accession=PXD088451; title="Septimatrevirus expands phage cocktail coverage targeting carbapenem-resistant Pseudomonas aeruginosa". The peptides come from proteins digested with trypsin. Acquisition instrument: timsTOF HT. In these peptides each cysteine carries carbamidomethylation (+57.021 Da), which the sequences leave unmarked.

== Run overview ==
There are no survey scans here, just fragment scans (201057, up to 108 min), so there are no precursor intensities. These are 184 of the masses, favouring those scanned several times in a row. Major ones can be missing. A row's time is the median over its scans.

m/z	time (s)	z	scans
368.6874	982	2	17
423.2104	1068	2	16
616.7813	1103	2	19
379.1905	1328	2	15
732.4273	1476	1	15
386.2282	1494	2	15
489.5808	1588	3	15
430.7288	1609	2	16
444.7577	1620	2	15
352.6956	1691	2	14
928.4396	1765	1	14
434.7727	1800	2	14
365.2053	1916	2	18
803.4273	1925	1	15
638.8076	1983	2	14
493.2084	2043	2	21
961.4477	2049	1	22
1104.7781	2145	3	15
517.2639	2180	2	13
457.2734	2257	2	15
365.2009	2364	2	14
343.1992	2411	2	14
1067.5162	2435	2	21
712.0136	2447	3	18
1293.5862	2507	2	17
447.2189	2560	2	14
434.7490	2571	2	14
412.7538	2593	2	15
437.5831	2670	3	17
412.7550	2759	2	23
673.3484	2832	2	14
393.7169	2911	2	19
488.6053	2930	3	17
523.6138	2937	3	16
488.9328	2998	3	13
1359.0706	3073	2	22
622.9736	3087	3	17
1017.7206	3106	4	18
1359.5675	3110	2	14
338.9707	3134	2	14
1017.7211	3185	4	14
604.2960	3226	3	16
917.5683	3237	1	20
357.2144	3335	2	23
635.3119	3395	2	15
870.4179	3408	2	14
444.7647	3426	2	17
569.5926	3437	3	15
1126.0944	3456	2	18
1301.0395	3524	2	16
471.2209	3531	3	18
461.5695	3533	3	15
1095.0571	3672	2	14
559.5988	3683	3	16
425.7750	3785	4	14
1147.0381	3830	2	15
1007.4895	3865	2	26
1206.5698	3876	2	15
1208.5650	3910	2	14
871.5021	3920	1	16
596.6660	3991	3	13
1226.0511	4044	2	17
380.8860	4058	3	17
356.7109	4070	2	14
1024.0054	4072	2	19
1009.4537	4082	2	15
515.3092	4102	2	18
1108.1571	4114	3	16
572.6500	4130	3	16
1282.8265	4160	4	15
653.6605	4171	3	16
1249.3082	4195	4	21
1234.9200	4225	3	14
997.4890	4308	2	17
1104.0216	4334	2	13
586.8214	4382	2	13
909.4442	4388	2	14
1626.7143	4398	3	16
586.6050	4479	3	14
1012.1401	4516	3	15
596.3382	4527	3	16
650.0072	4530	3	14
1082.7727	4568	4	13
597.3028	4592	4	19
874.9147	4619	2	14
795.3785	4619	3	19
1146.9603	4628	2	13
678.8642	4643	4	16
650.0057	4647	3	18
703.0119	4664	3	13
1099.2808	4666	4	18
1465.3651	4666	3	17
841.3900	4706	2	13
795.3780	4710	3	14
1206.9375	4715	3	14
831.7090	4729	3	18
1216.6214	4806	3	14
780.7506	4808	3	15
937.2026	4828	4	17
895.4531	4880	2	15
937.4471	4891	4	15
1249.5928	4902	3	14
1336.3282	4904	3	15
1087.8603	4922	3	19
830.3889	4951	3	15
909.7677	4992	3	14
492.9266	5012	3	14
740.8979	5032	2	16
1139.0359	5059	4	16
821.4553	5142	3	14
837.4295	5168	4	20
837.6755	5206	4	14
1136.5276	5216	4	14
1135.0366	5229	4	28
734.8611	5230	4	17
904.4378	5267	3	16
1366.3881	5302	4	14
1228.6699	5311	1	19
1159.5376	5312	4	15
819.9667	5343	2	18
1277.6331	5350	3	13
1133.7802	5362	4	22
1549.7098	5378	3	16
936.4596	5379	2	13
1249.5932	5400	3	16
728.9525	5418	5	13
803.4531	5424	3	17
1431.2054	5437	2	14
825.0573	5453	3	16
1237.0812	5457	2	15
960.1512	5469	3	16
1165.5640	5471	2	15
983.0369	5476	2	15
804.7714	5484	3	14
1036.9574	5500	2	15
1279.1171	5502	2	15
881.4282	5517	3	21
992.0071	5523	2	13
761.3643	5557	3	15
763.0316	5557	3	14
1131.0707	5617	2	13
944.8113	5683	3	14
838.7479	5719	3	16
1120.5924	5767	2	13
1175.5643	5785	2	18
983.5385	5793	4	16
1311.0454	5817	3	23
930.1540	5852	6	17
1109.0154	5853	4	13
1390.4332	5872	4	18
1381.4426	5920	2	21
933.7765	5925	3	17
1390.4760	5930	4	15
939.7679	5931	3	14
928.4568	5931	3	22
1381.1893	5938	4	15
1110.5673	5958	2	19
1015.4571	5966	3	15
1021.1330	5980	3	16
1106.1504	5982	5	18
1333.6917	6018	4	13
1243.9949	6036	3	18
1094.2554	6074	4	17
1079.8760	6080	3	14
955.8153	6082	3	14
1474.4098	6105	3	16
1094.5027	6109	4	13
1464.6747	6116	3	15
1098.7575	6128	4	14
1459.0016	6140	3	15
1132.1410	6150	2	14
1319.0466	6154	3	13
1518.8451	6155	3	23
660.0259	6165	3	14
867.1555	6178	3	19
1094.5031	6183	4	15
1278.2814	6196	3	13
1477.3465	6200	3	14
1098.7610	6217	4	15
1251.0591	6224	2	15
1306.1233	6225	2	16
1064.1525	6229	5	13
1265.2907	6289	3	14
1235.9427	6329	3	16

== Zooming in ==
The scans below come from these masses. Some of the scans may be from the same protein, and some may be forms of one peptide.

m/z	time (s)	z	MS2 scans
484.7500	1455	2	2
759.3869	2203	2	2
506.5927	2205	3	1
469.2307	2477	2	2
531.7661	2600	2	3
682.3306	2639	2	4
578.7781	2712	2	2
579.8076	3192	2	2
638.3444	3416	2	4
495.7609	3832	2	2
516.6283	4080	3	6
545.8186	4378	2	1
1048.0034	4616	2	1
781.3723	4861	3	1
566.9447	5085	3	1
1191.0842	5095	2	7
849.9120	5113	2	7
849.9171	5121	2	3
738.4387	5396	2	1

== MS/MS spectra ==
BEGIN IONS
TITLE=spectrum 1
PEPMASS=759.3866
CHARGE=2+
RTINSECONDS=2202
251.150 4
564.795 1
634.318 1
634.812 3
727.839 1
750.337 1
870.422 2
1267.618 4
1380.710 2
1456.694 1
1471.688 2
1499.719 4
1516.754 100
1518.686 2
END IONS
Peak assignments: {"870.42": "y8", "1267.62": "y13", "634.32": "y13^2", "1380.71": "y14", "251.15": "b2"}
Candidate: HLPSAAAPAEAEPEK, probability 60%

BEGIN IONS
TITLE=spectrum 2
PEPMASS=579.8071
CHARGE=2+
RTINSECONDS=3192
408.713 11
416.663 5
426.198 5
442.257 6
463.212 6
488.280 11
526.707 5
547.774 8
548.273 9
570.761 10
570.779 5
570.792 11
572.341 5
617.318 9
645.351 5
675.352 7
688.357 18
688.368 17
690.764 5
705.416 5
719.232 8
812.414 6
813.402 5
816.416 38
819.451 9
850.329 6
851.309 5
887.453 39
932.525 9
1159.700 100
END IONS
Peak assignments: {"488.28": "y4", "617.32": "y5", "688.36": "y6", "816.42": "y7", "408.71": "y7^2", "887.45": "y8"}
Candidate: ASLAQAEAELR, probability 90%

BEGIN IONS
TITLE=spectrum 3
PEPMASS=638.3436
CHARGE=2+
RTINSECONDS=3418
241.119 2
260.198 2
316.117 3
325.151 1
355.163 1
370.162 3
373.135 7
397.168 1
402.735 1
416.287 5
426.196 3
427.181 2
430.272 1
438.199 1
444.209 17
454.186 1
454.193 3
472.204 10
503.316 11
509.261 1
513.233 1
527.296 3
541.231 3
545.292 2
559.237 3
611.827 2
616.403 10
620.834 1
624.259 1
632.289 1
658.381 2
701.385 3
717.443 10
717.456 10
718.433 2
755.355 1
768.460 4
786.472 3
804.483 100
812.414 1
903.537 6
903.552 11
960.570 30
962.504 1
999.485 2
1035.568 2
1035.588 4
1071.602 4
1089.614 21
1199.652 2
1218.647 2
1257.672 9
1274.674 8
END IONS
Peak assignments: {"260.20": "y2", "416.29": "y4", "503.32": "y5", "616.40": "y6", "717.46": "y7", "804.48": "y8", "903.55": "y9", "960.57": "y10", "1089.61": "y11", "1218.65": "y12", "316.12": "b3", "373.14": "b4", "472.20": "b5", "559.24": "b6", "786.47": "y8-H2O", "1071.60": "y11-H2O", "454.19": "b5-H2O", "541.23": "b6-H2O", "755.36": "b8-H2O", "444.21": "a5"}
Candidate: GEEGVSTLSGVIK, probability 99%

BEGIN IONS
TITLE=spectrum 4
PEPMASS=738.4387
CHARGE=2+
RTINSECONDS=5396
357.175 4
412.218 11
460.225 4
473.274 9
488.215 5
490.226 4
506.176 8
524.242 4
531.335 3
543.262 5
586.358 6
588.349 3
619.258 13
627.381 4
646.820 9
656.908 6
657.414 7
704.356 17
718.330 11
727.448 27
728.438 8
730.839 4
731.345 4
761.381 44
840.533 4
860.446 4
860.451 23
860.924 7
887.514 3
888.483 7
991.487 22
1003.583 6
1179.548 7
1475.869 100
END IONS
Peak assignments: {"531.34": "y5", "727.45": "y7", "840.53": "y8", "1003.58": "y9", "656.91": "y12^2", "473.27": "b4", "1475.87": "p", "657.41": "y12^2+i"}
Candidate: YPLVYLPVAATLR, probability 80%

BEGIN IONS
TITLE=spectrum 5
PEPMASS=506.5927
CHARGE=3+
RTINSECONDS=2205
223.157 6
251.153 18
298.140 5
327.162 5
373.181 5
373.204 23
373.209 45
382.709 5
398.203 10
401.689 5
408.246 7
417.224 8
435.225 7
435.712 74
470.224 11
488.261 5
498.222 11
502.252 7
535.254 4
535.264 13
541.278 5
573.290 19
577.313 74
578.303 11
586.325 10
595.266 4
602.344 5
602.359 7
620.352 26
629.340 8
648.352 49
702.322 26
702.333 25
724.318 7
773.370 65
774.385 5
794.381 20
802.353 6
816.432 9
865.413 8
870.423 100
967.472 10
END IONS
Peak assignments: {"373.21": "y3", "502.25": "y4", "573.29": "y5", "702.33": "y6", "773.37": "y7", "870.42": "y8", "435.71": "y8^2", "251.15": "b2", "577.31": "b6", "648.35": "b7", "373.20": "b8^2", "816.43": "b9", "417.22": "b4-H2O", "488.26": "b5-H2O", "223.16": "a2", "620.35": "a7", "298.14": "internal PAE", "398.20": "internal PSAAA", "498.22": "internal PAEAE"}
Candidate: HLPSAAAPAEAEPEK, probability 99%

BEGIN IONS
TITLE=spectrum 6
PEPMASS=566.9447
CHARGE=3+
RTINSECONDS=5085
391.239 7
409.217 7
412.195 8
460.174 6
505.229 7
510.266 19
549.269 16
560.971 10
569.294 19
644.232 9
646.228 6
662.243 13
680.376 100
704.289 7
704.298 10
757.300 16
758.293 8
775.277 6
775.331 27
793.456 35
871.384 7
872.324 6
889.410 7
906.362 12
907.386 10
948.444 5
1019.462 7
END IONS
Peak assignments: {"409.22": "y3", "510.27": "y4", "680.38": "y6", "793.46": "y7", "704.29": "b6", "775.33": "b7", "906.36": "b8", "1019.46": "b9", "549.27": "y5-H2O", "758.29": "b7-NH3"}
Candidate: LSNEEMAMLIGTSFR, probability 90%

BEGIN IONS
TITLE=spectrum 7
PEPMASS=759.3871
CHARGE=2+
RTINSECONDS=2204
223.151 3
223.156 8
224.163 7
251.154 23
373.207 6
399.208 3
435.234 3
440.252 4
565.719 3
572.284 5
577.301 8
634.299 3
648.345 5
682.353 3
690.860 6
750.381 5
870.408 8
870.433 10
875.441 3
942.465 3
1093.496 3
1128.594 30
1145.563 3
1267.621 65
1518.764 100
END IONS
Same neutral mass as scan 5, in a different charge state and at about the same time. Recurring here: scan 5's b2, b6, b7, y3 and y8.
Peak assignments: {"373.21": "y3", "870.41": "y8", "1267.62": "y13", "690.86": "y14^2", "251.15": "b2", "435.23": "b4", "577.30": "b6", "648.35": "b7", "1145.56": "b12", "682.35": "y14-NH3^2", "223.16": "a2", "750.38": "p-H2O^2"}
Candidate: HLPSAAAPAEAEPEK, probability 90%

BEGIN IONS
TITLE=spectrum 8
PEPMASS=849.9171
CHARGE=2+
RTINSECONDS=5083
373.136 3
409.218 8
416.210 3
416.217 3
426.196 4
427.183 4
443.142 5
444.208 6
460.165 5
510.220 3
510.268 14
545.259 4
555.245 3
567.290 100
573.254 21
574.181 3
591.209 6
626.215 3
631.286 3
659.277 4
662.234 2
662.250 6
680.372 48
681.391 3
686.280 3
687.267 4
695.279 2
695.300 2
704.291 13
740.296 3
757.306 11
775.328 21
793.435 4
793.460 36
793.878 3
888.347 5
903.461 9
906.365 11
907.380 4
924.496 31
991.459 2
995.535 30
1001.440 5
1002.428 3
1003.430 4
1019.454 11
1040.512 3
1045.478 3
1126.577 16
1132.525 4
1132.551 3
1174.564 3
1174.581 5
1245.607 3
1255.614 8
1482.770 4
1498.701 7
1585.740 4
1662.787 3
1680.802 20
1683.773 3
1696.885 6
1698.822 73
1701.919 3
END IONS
Same neutral mass as scan 6, in a different charge state and at about the same time. Recurring here: that scan's b6, b7, b8, b9, y3, y4, y6 and y7.
Peak assignments: {"409.22": "y3", "510.27": "y4", "567.29": "y5", "680.37": "y6", "793.46": "y7", "924.50": "y8", "995.54": "y9", "1126.58": "y10", "1255.61": "y11", "1498.70": "y13", "1585.74": "y14", "444.21": "b4", "573.25": "b5", "704.29": "b6", "775.33": "b7", "906.37": "b8", "1019.45": "b9", "1132.53": "b10", "426.20": "b4-H2O", "427.18": "b4-NH3", "555.25": "b5-H2O", "686.28": "b6-H2O", "687.27": "b6-NH3", "1001.44": "b9-H2O", "1002.43": "b9-NH3", "416.21": "a4", "545.26": "a5", "991.46": "a9", "1698.82": "p", "373.14": "internal NEE", "460.17": "internal SNEE"}
Candidate: LSNEEMAMLIGTSFR, probability 99%

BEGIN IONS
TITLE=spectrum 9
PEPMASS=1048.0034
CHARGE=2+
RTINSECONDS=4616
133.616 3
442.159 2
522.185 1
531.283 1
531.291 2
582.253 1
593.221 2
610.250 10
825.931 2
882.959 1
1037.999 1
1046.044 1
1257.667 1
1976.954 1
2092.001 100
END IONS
Peak assignments: {"531.29": "y5", "825.93": "y16^2", "882.96": "y17^2", "442.16": "b4", "610.25": "b6", "522.19": "b5-NH3", "593.22": "b6-NH3", "582.25": "a6", "1038.00": "p-NH3^2", "2092.00": "p"}
Candidate: DPDNPAPGAELQNELGDLAR isolated at M+3, probability 90%

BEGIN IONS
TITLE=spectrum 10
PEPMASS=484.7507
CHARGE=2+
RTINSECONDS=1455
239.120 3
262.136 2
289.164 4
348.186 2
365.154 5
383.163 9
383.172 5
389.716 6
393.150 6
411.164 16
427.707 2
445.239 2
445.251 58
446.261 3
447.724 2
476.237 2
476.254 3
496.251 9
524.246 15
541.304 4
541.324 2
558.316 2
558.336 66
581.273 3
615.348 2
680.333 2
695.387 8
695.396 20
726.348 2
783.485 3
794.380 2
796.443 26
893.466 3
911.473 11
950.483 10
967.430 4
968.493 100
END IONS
Peak assignments: {"289.16": "y2", "445.25": "y4", "558.34": "y5", "695.40": "y6", "796.44": "y7", "911.47": "y8", "411.16": "b4", "524.25": "b5", "581.27": "b6", "680.33": "b7", "794.38": "b8", "541.30": "y5-NH3", "389.72": "y7-H2O^2", "893.47": "y8-H2O", "447.72": "y8-NH3^2", "393.15": "b4-H2O", "496.25": "a5", "476.24": "p-NH3^2", "968.49": "p"}
Candidate: GDTHIGVNR, probability 99%

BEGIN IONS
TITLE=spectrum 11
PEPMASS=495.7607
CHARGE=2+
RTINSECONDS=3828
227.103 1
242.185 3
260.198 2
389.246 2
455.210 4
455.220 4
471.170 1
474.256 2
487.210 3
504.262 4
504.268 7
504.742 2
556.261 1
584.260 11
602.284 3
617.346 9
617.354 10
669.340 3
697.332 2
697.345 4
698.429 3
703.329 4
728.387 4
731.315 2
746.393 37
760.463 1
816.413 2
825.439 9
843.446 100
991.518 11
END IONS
Peak assignments: {"260.20": "y2", "389.25": "y3", "504.27": "y4", "617.35": "y5", "746.39": "y6", "843.45": "y7", "602.28": "b5", "731.32": "b6", "242.19": "y2-H2O", "728.39": "y6-H2O", "825.44": "y7-H2O", "703.33": "a6", "227.10": "internal PE", "584.26": "internal PELDE", "697.35": "internal PELDEL"}
Candidate: FPELDELK, probability 99%

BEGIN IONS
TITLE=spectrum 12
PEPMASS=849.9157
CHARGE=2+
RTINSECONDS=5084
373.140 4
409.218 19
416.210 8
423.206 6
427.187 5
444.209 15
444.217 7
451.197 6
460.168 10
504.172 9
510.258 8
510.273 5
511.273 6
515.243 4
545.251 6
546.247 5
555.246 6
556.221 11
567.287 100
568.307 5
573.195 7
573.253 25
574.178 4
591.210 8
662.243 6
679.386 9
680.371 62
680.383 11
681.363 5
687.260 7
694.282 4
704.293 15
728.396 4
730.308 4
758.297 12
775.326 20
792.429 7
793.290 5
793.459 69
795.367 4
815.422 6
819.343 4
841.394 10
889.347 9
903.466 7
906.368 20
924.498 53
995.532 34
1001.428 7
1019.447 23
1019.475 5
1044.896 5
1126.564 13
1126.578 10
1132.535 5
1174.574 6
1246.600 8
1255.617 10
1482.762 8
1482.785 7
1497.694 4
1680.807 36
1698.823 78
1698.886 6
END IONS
Same precursor as scan 8 and at about the same time. Recurring here: scan 8's y4, y5, y6, y7, y8, y9, y10 and y11.
Peak assignments: {"409.22": "y3", "510.27": "y4", "567.29": "y5", "680.37": "y6", "793.46": "y7", "924.50": "y8", "995.53": "y9", "1126.58": "y10", "1255.62": "y11", "444.21": "b4", "573.25": "b5", "704.29": "b6", "775.33": "b7", "906.37": "b8", "1019.45": "b9", "1132.54": "b10", "427.19": "b4-NH3", "555.25": "b5-H2O", "556.22": "b5-NH3", "687.26": "b6-NH3", "758.30": "b7-NH3", "889.35": "b8-NH3", "416.21": "a4", "841.39": "p-NH3^2", "1698.82": "p", "460.17": "internal SNEE", "504.17": "internal NEEM"}
Candidate: LSNEEMAMLIGTSFR, probability 99%

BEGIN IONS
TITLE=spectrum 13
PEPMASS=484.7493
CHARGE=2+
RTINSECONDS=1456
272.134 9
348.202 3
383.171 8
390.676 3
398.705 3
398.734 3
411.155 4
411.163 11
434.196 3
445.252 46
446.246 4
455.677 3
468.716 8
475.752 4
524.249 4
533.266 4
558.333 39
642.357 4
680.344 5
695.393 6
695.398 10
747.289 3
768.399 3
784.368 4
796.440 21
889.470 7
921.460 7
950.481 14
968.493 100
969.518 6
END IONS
The same precursor as scan 10 and at about the same time. Recurring here: that scan's b4, b5, b7, y4, y5, y6 and y7.
Peak assignments: {"445.25": "y4", "558.33": "y5", "695.39": "y6", "348.20": "y6^2", "796.44": "y7", "411.16": "b4", "524.25": "b5", "680.34": "b7", "272.13": "y2-NH3", "475.75": "p-H2O^2", "968.49": "p"}
Candidate: GDTHIGVNR, probability 99%

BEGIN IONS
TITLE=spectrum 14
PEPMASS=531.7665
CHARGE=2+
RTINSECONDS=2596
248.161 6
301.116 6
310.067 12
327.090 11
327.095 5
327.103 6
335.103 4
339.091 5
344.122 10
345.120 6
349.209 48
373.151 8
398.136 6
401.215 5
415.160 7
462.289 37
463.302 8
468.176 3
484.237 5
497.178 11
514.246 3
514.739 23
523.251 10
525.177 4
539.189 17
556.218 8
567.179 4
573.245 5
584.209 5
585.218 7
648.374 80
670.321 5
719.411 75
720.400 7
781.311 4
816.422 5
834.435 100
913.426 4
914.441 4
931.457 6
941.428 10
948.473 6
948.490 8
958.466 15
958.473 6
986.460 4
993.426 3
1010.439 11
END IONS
Peak assignments: {"248.16": "y2", "349.21": "y3", "462.29": "y4", "648.37": "y5", "719.41": "y6", "834.44": "y7", "948.47": "y8", "344.12": "b3", "415.16": "b4", "816.42": "y7-H2O", "931.46": "y8-NH3", "327.10": "b3-NH3", "398.14": "b4-NH3", "584.21": "b5-NH3", "523.25": "p-NH3^2", "301.12": "internal NDA", "373.15": "internal DAW"}
Candidate: NNDAWITTK, probability 99%

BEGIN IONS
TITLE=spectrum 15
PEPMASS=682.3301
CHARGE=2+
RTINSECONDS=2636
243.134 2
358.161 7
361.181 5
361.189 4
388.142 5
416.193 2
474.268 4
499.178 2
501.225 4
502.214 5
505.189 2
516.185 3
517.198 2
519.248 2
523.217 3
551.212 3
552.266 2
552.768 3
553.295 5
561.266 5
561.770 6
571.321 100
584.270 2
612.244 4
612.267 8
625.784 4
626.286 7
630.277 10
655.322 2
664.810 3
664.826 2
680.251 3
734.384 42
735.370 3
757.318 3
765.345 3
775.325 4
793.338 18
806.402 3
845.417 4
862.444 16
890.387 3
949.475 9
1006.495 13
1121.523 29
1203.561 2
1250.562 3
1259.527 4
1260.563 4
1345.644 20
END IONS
Peak assignments: {"361.18": "y3", "474.27": "y4", "571.32": "y5", "734.38": "y6", "862.44": "y7", "949.48": "y8", "1006.50": "y9", "1121.52": "y10", "561.27": "y10^2", "1250.56": "y11", "625.78": "y11^2", "243.13": "b2", "358.16": "b3", "502.21": "b5", "630.28": "b6", "793.34": "b7", "890.39": "b8", "845.42": "y7-NH3", "552.27": "y10-H2O^2", "612.27": "b6-H2O", "775.33": "b7-H2O", "765.35": "a7", "552.77": "y10-H2O^2+i", "561.77": "y10^2+i"}
Candidate: LEDGSQYPLEGR, probability 99%

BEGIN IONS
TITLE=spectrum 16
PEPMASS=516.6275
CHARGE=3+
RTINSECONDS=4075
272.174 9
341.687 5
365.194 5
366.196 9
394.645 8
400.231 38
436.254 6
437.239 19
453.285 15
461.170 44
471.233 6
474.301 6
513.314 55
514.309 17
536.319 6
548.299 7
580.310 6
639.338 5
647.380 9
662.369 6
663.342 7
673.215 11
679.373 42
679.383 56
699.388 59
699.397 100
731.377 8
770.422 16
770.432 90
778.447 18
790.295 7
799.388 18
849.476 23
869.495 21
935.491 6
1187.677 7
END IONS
Peak assignments: {"272.17": "y2", "400.23": "y3", "513.31": "y4", "699.40": "y5", "770.43": "y6", "869.50": "y7", "548.30": "y9^2", "453.29": "b4", "679.37": "b6", "778.45": "b7", "849.48": "b8", "341.69": "y5-NH3^2", "436.25": "b4-NH3", "437.24": "internal PLPE"}
Candidate: NKPLPEVAWLQPR, probability 99%

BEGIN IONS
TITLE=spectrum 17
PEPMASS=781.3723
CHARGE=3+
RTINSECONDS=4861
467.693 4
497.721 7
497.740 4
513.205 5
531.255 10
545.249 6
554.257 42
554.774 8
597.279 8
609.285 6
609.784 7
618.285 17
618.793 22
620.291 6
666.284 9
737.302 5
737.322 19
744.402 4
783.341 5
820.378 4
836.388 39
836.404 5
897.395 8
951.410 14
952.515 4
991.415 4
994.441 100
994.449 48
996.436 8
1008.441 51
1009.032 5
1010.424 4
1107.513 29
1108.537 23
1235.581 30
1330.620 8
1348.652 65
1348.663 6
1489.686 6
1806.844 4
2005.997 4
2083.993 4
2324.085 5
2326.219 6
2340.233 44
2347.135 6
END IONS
Peak assignments: {"597.28": "y5", "783.34": "y6", "897.40": "y7", "994.44": "y8", "497.72": "y8^2", "666.28": "b6", "737.32": "b7", "836.39": "b8", "951.41": "b9", "1008.44": "b10", "1107.51": "b11", "554.26": "b11^2", "1235.58": "b12", "618.29": "b12^2", "1348.65": "b13", "1489.69": "y13-NH3", "467.69": "b9-NH3^2", "991.42": "b10-NH3", "545.25": "b11-H2O^2", "609.29": "b12-H2O^2", "609.78": "b12-NH3^2", "1330.62": "b13-H2O"}
Candidate: HPDTTNAVDGVQLPNWDGFMK, probability 99%

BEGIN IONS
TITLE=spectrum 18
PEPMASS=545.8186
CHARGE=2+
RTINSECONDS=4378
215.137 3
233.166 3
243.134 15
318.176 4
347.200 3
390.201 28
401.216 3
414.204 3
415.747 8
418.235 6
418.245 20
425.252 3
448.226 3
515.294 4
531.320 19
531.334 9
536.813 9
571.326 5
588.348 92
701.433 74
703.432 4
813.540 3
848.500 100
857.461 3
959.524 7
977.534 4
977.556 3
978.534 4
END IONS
Peak assignments: {"347.20": "y3", "418.25": "y4", "531.32": "y5", "588.35": "y6", "701.43": "y7", "848.50": "y8", "977.53": "y9", "243.13": "b2", "390.20": "b3", "401.22": "y4-NH3", "571.33": "y6-NH3", "415.75": "y8-H2O^2", "959.52": "y9-H2O", "215.14": "a2", "536.81": "p-H2O^2", "978.53": "y9+i"}
Candidate: LEFLGIATAR, probability 99%

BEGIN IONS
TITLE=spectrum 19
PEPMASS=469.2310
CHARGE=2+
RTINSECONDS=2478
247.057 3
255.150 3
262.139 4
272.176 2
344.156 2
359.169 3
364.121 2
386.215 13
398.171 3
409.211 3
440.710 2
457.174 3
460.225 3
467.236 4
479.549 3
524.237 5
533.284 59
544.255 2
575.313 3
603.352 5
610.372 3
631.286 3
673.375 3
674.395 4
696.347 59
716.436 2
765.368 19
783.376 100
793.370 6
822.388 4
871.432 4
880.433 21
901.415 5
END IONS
Peak assignments: {"386.22": "y3", "533.28": "y4", "696.35": "y5", "783.38": "y6", "880.43": "y7", "765.37": "y6-H2O", "460.23": "p-H2O^2", "359.17": "internal FNP", "398.17": "internal SYF"}
Candidate: GPSYFNPR, probability 99%

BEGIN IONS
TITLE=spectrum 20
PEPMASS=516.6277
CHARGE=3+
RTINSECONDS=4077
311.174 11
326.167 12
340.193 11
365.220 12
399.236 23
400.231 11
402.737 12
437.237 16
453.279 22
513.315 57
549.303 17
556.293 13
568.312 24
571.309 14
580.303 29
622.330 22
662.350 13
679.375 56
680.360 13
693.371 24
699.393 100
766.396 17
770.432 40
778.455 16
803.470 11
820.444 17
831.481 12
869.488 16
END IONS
The same precursor as scan 16 and at about the same time. The peaks in common include that scan's b4, b6, b7, y3, y4, y5, y6 and y7.
Peak assignments: {"400.23": "y3", "513.32": "y4", "699.39": "y5", "770.43": "y6", "869.49": "y7", "340.19": "b3", "453.28": "b4", "679.38": "b6", "778.46": "b7", "662.35": "b6-NH3", "831.48": "b8-H2O", "437.24": "internal PLPE"}
Candidate: NKPLPEVAWLQPR, probability 99%

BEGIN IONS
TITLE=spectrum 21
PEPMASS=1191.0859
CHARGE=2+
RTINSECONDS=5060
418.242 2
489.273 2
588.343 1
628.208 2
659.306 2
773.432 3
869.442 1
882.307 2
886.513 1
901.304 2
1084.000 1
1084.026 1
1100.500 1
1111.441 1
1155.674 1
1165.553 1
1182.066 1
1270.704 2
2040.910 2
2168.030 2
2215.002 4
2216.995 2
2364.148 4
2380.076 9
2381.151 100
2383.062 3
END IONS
Peak assignments: no assignments
Candidate: unidentified

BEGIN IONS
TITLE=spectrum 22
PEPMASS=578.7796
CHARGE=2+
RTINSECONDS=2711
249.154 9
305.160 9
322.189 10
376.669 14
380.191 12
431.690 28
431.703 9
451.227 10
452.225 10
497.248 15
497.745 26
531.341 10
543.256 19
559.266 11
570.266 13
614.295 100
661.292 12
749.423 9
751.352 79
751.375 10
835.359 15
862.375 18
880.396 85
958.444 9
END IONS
Peak assignments: {"322.19": "y2", "451.23": "y3", "614.30": "y4", "751.35": "y5", "880.40": "y6", "497.25": "y7^2", "543.26": "b4", "835.36": "b6", "305.16": "y2-NH3", "862.38": "y6-H2O", "431.69": "y6-H2O^2", "570.27": "p-NH3^2", "380.19": "internal LEH"}
Candidate: YLEHYEFR, probability 99%

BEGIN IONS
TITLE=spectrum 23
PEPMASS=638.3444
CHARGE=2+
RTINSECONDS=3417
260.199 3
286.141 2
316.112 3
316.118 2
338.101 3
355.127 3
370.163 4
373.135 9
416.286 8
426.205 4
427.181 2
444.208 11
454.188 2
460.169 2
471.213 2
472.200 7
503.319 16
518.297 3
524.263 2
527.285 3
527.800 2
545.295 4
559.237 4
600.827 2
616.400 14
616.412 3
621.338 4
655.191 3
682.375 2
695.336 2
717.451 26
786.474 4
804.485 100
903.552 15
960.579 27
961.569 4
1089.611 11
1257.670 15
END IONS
The same precursor as scan 3 and at about the same time. The peaks in common include that scan's y4, y5, y6, y7, y8, y9, y10 and y11.
Peak assignments: {"260.20": "y2", "416.29": "y4", "503.32": "y5", "616.40": "y6", "717.45": "y7", "804.49": "y8", "903.55": "y9", "960.58": "y10", "1089.61": "y11", "316.11": "b3", "373.14": "b4", "472.20": "b5", "559.24": "b6", "786.47": "y8-H2O", "600.83": "y12-H2O^2", "355.13": "b4-H2O", "454.19": "b5-H2O", "444.21": "a5", "286.14": "internal EGV"}
Candidate: GEEGVSTLSGVIK, probability 99%

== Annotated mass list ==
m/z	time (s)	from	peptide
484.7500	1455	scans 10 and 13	GDTHIGVNR
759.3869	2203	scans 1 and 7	HLPSAAAPAEAEPEK
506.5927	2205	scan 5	HLPSAAAPAEAEPEK
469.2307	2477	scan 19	GPSYFNPR
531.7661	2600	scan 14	NNDAWITTK
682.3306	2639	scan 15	LEDGSQYPLEGR
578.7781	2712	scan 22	YLEHYEFR
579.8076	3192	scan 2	ASLAQAEAELR
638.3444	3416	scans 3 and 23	GEEGVSTLSGVIK
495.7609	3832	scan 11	FPELDELK
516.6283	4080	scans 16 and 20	NKPLPEVAWLQPR
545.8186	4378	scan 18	LEFLGIATAR
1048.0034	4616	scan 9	DPDNPAPGAELQNELGDLAR isolated at M+3
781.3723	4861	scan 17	HPDTTNAVDGVQLPNWDGFMK
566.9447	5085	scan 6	LSNEEMAMLIGTSFR
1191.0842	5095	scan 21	unlabelled
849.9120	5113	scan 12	LSNEEMAMLIGTSFR
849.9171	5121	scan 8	LSNEEMAMLIGTSFR
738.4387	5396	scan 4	YPLVYLPVAATLR (uncertain)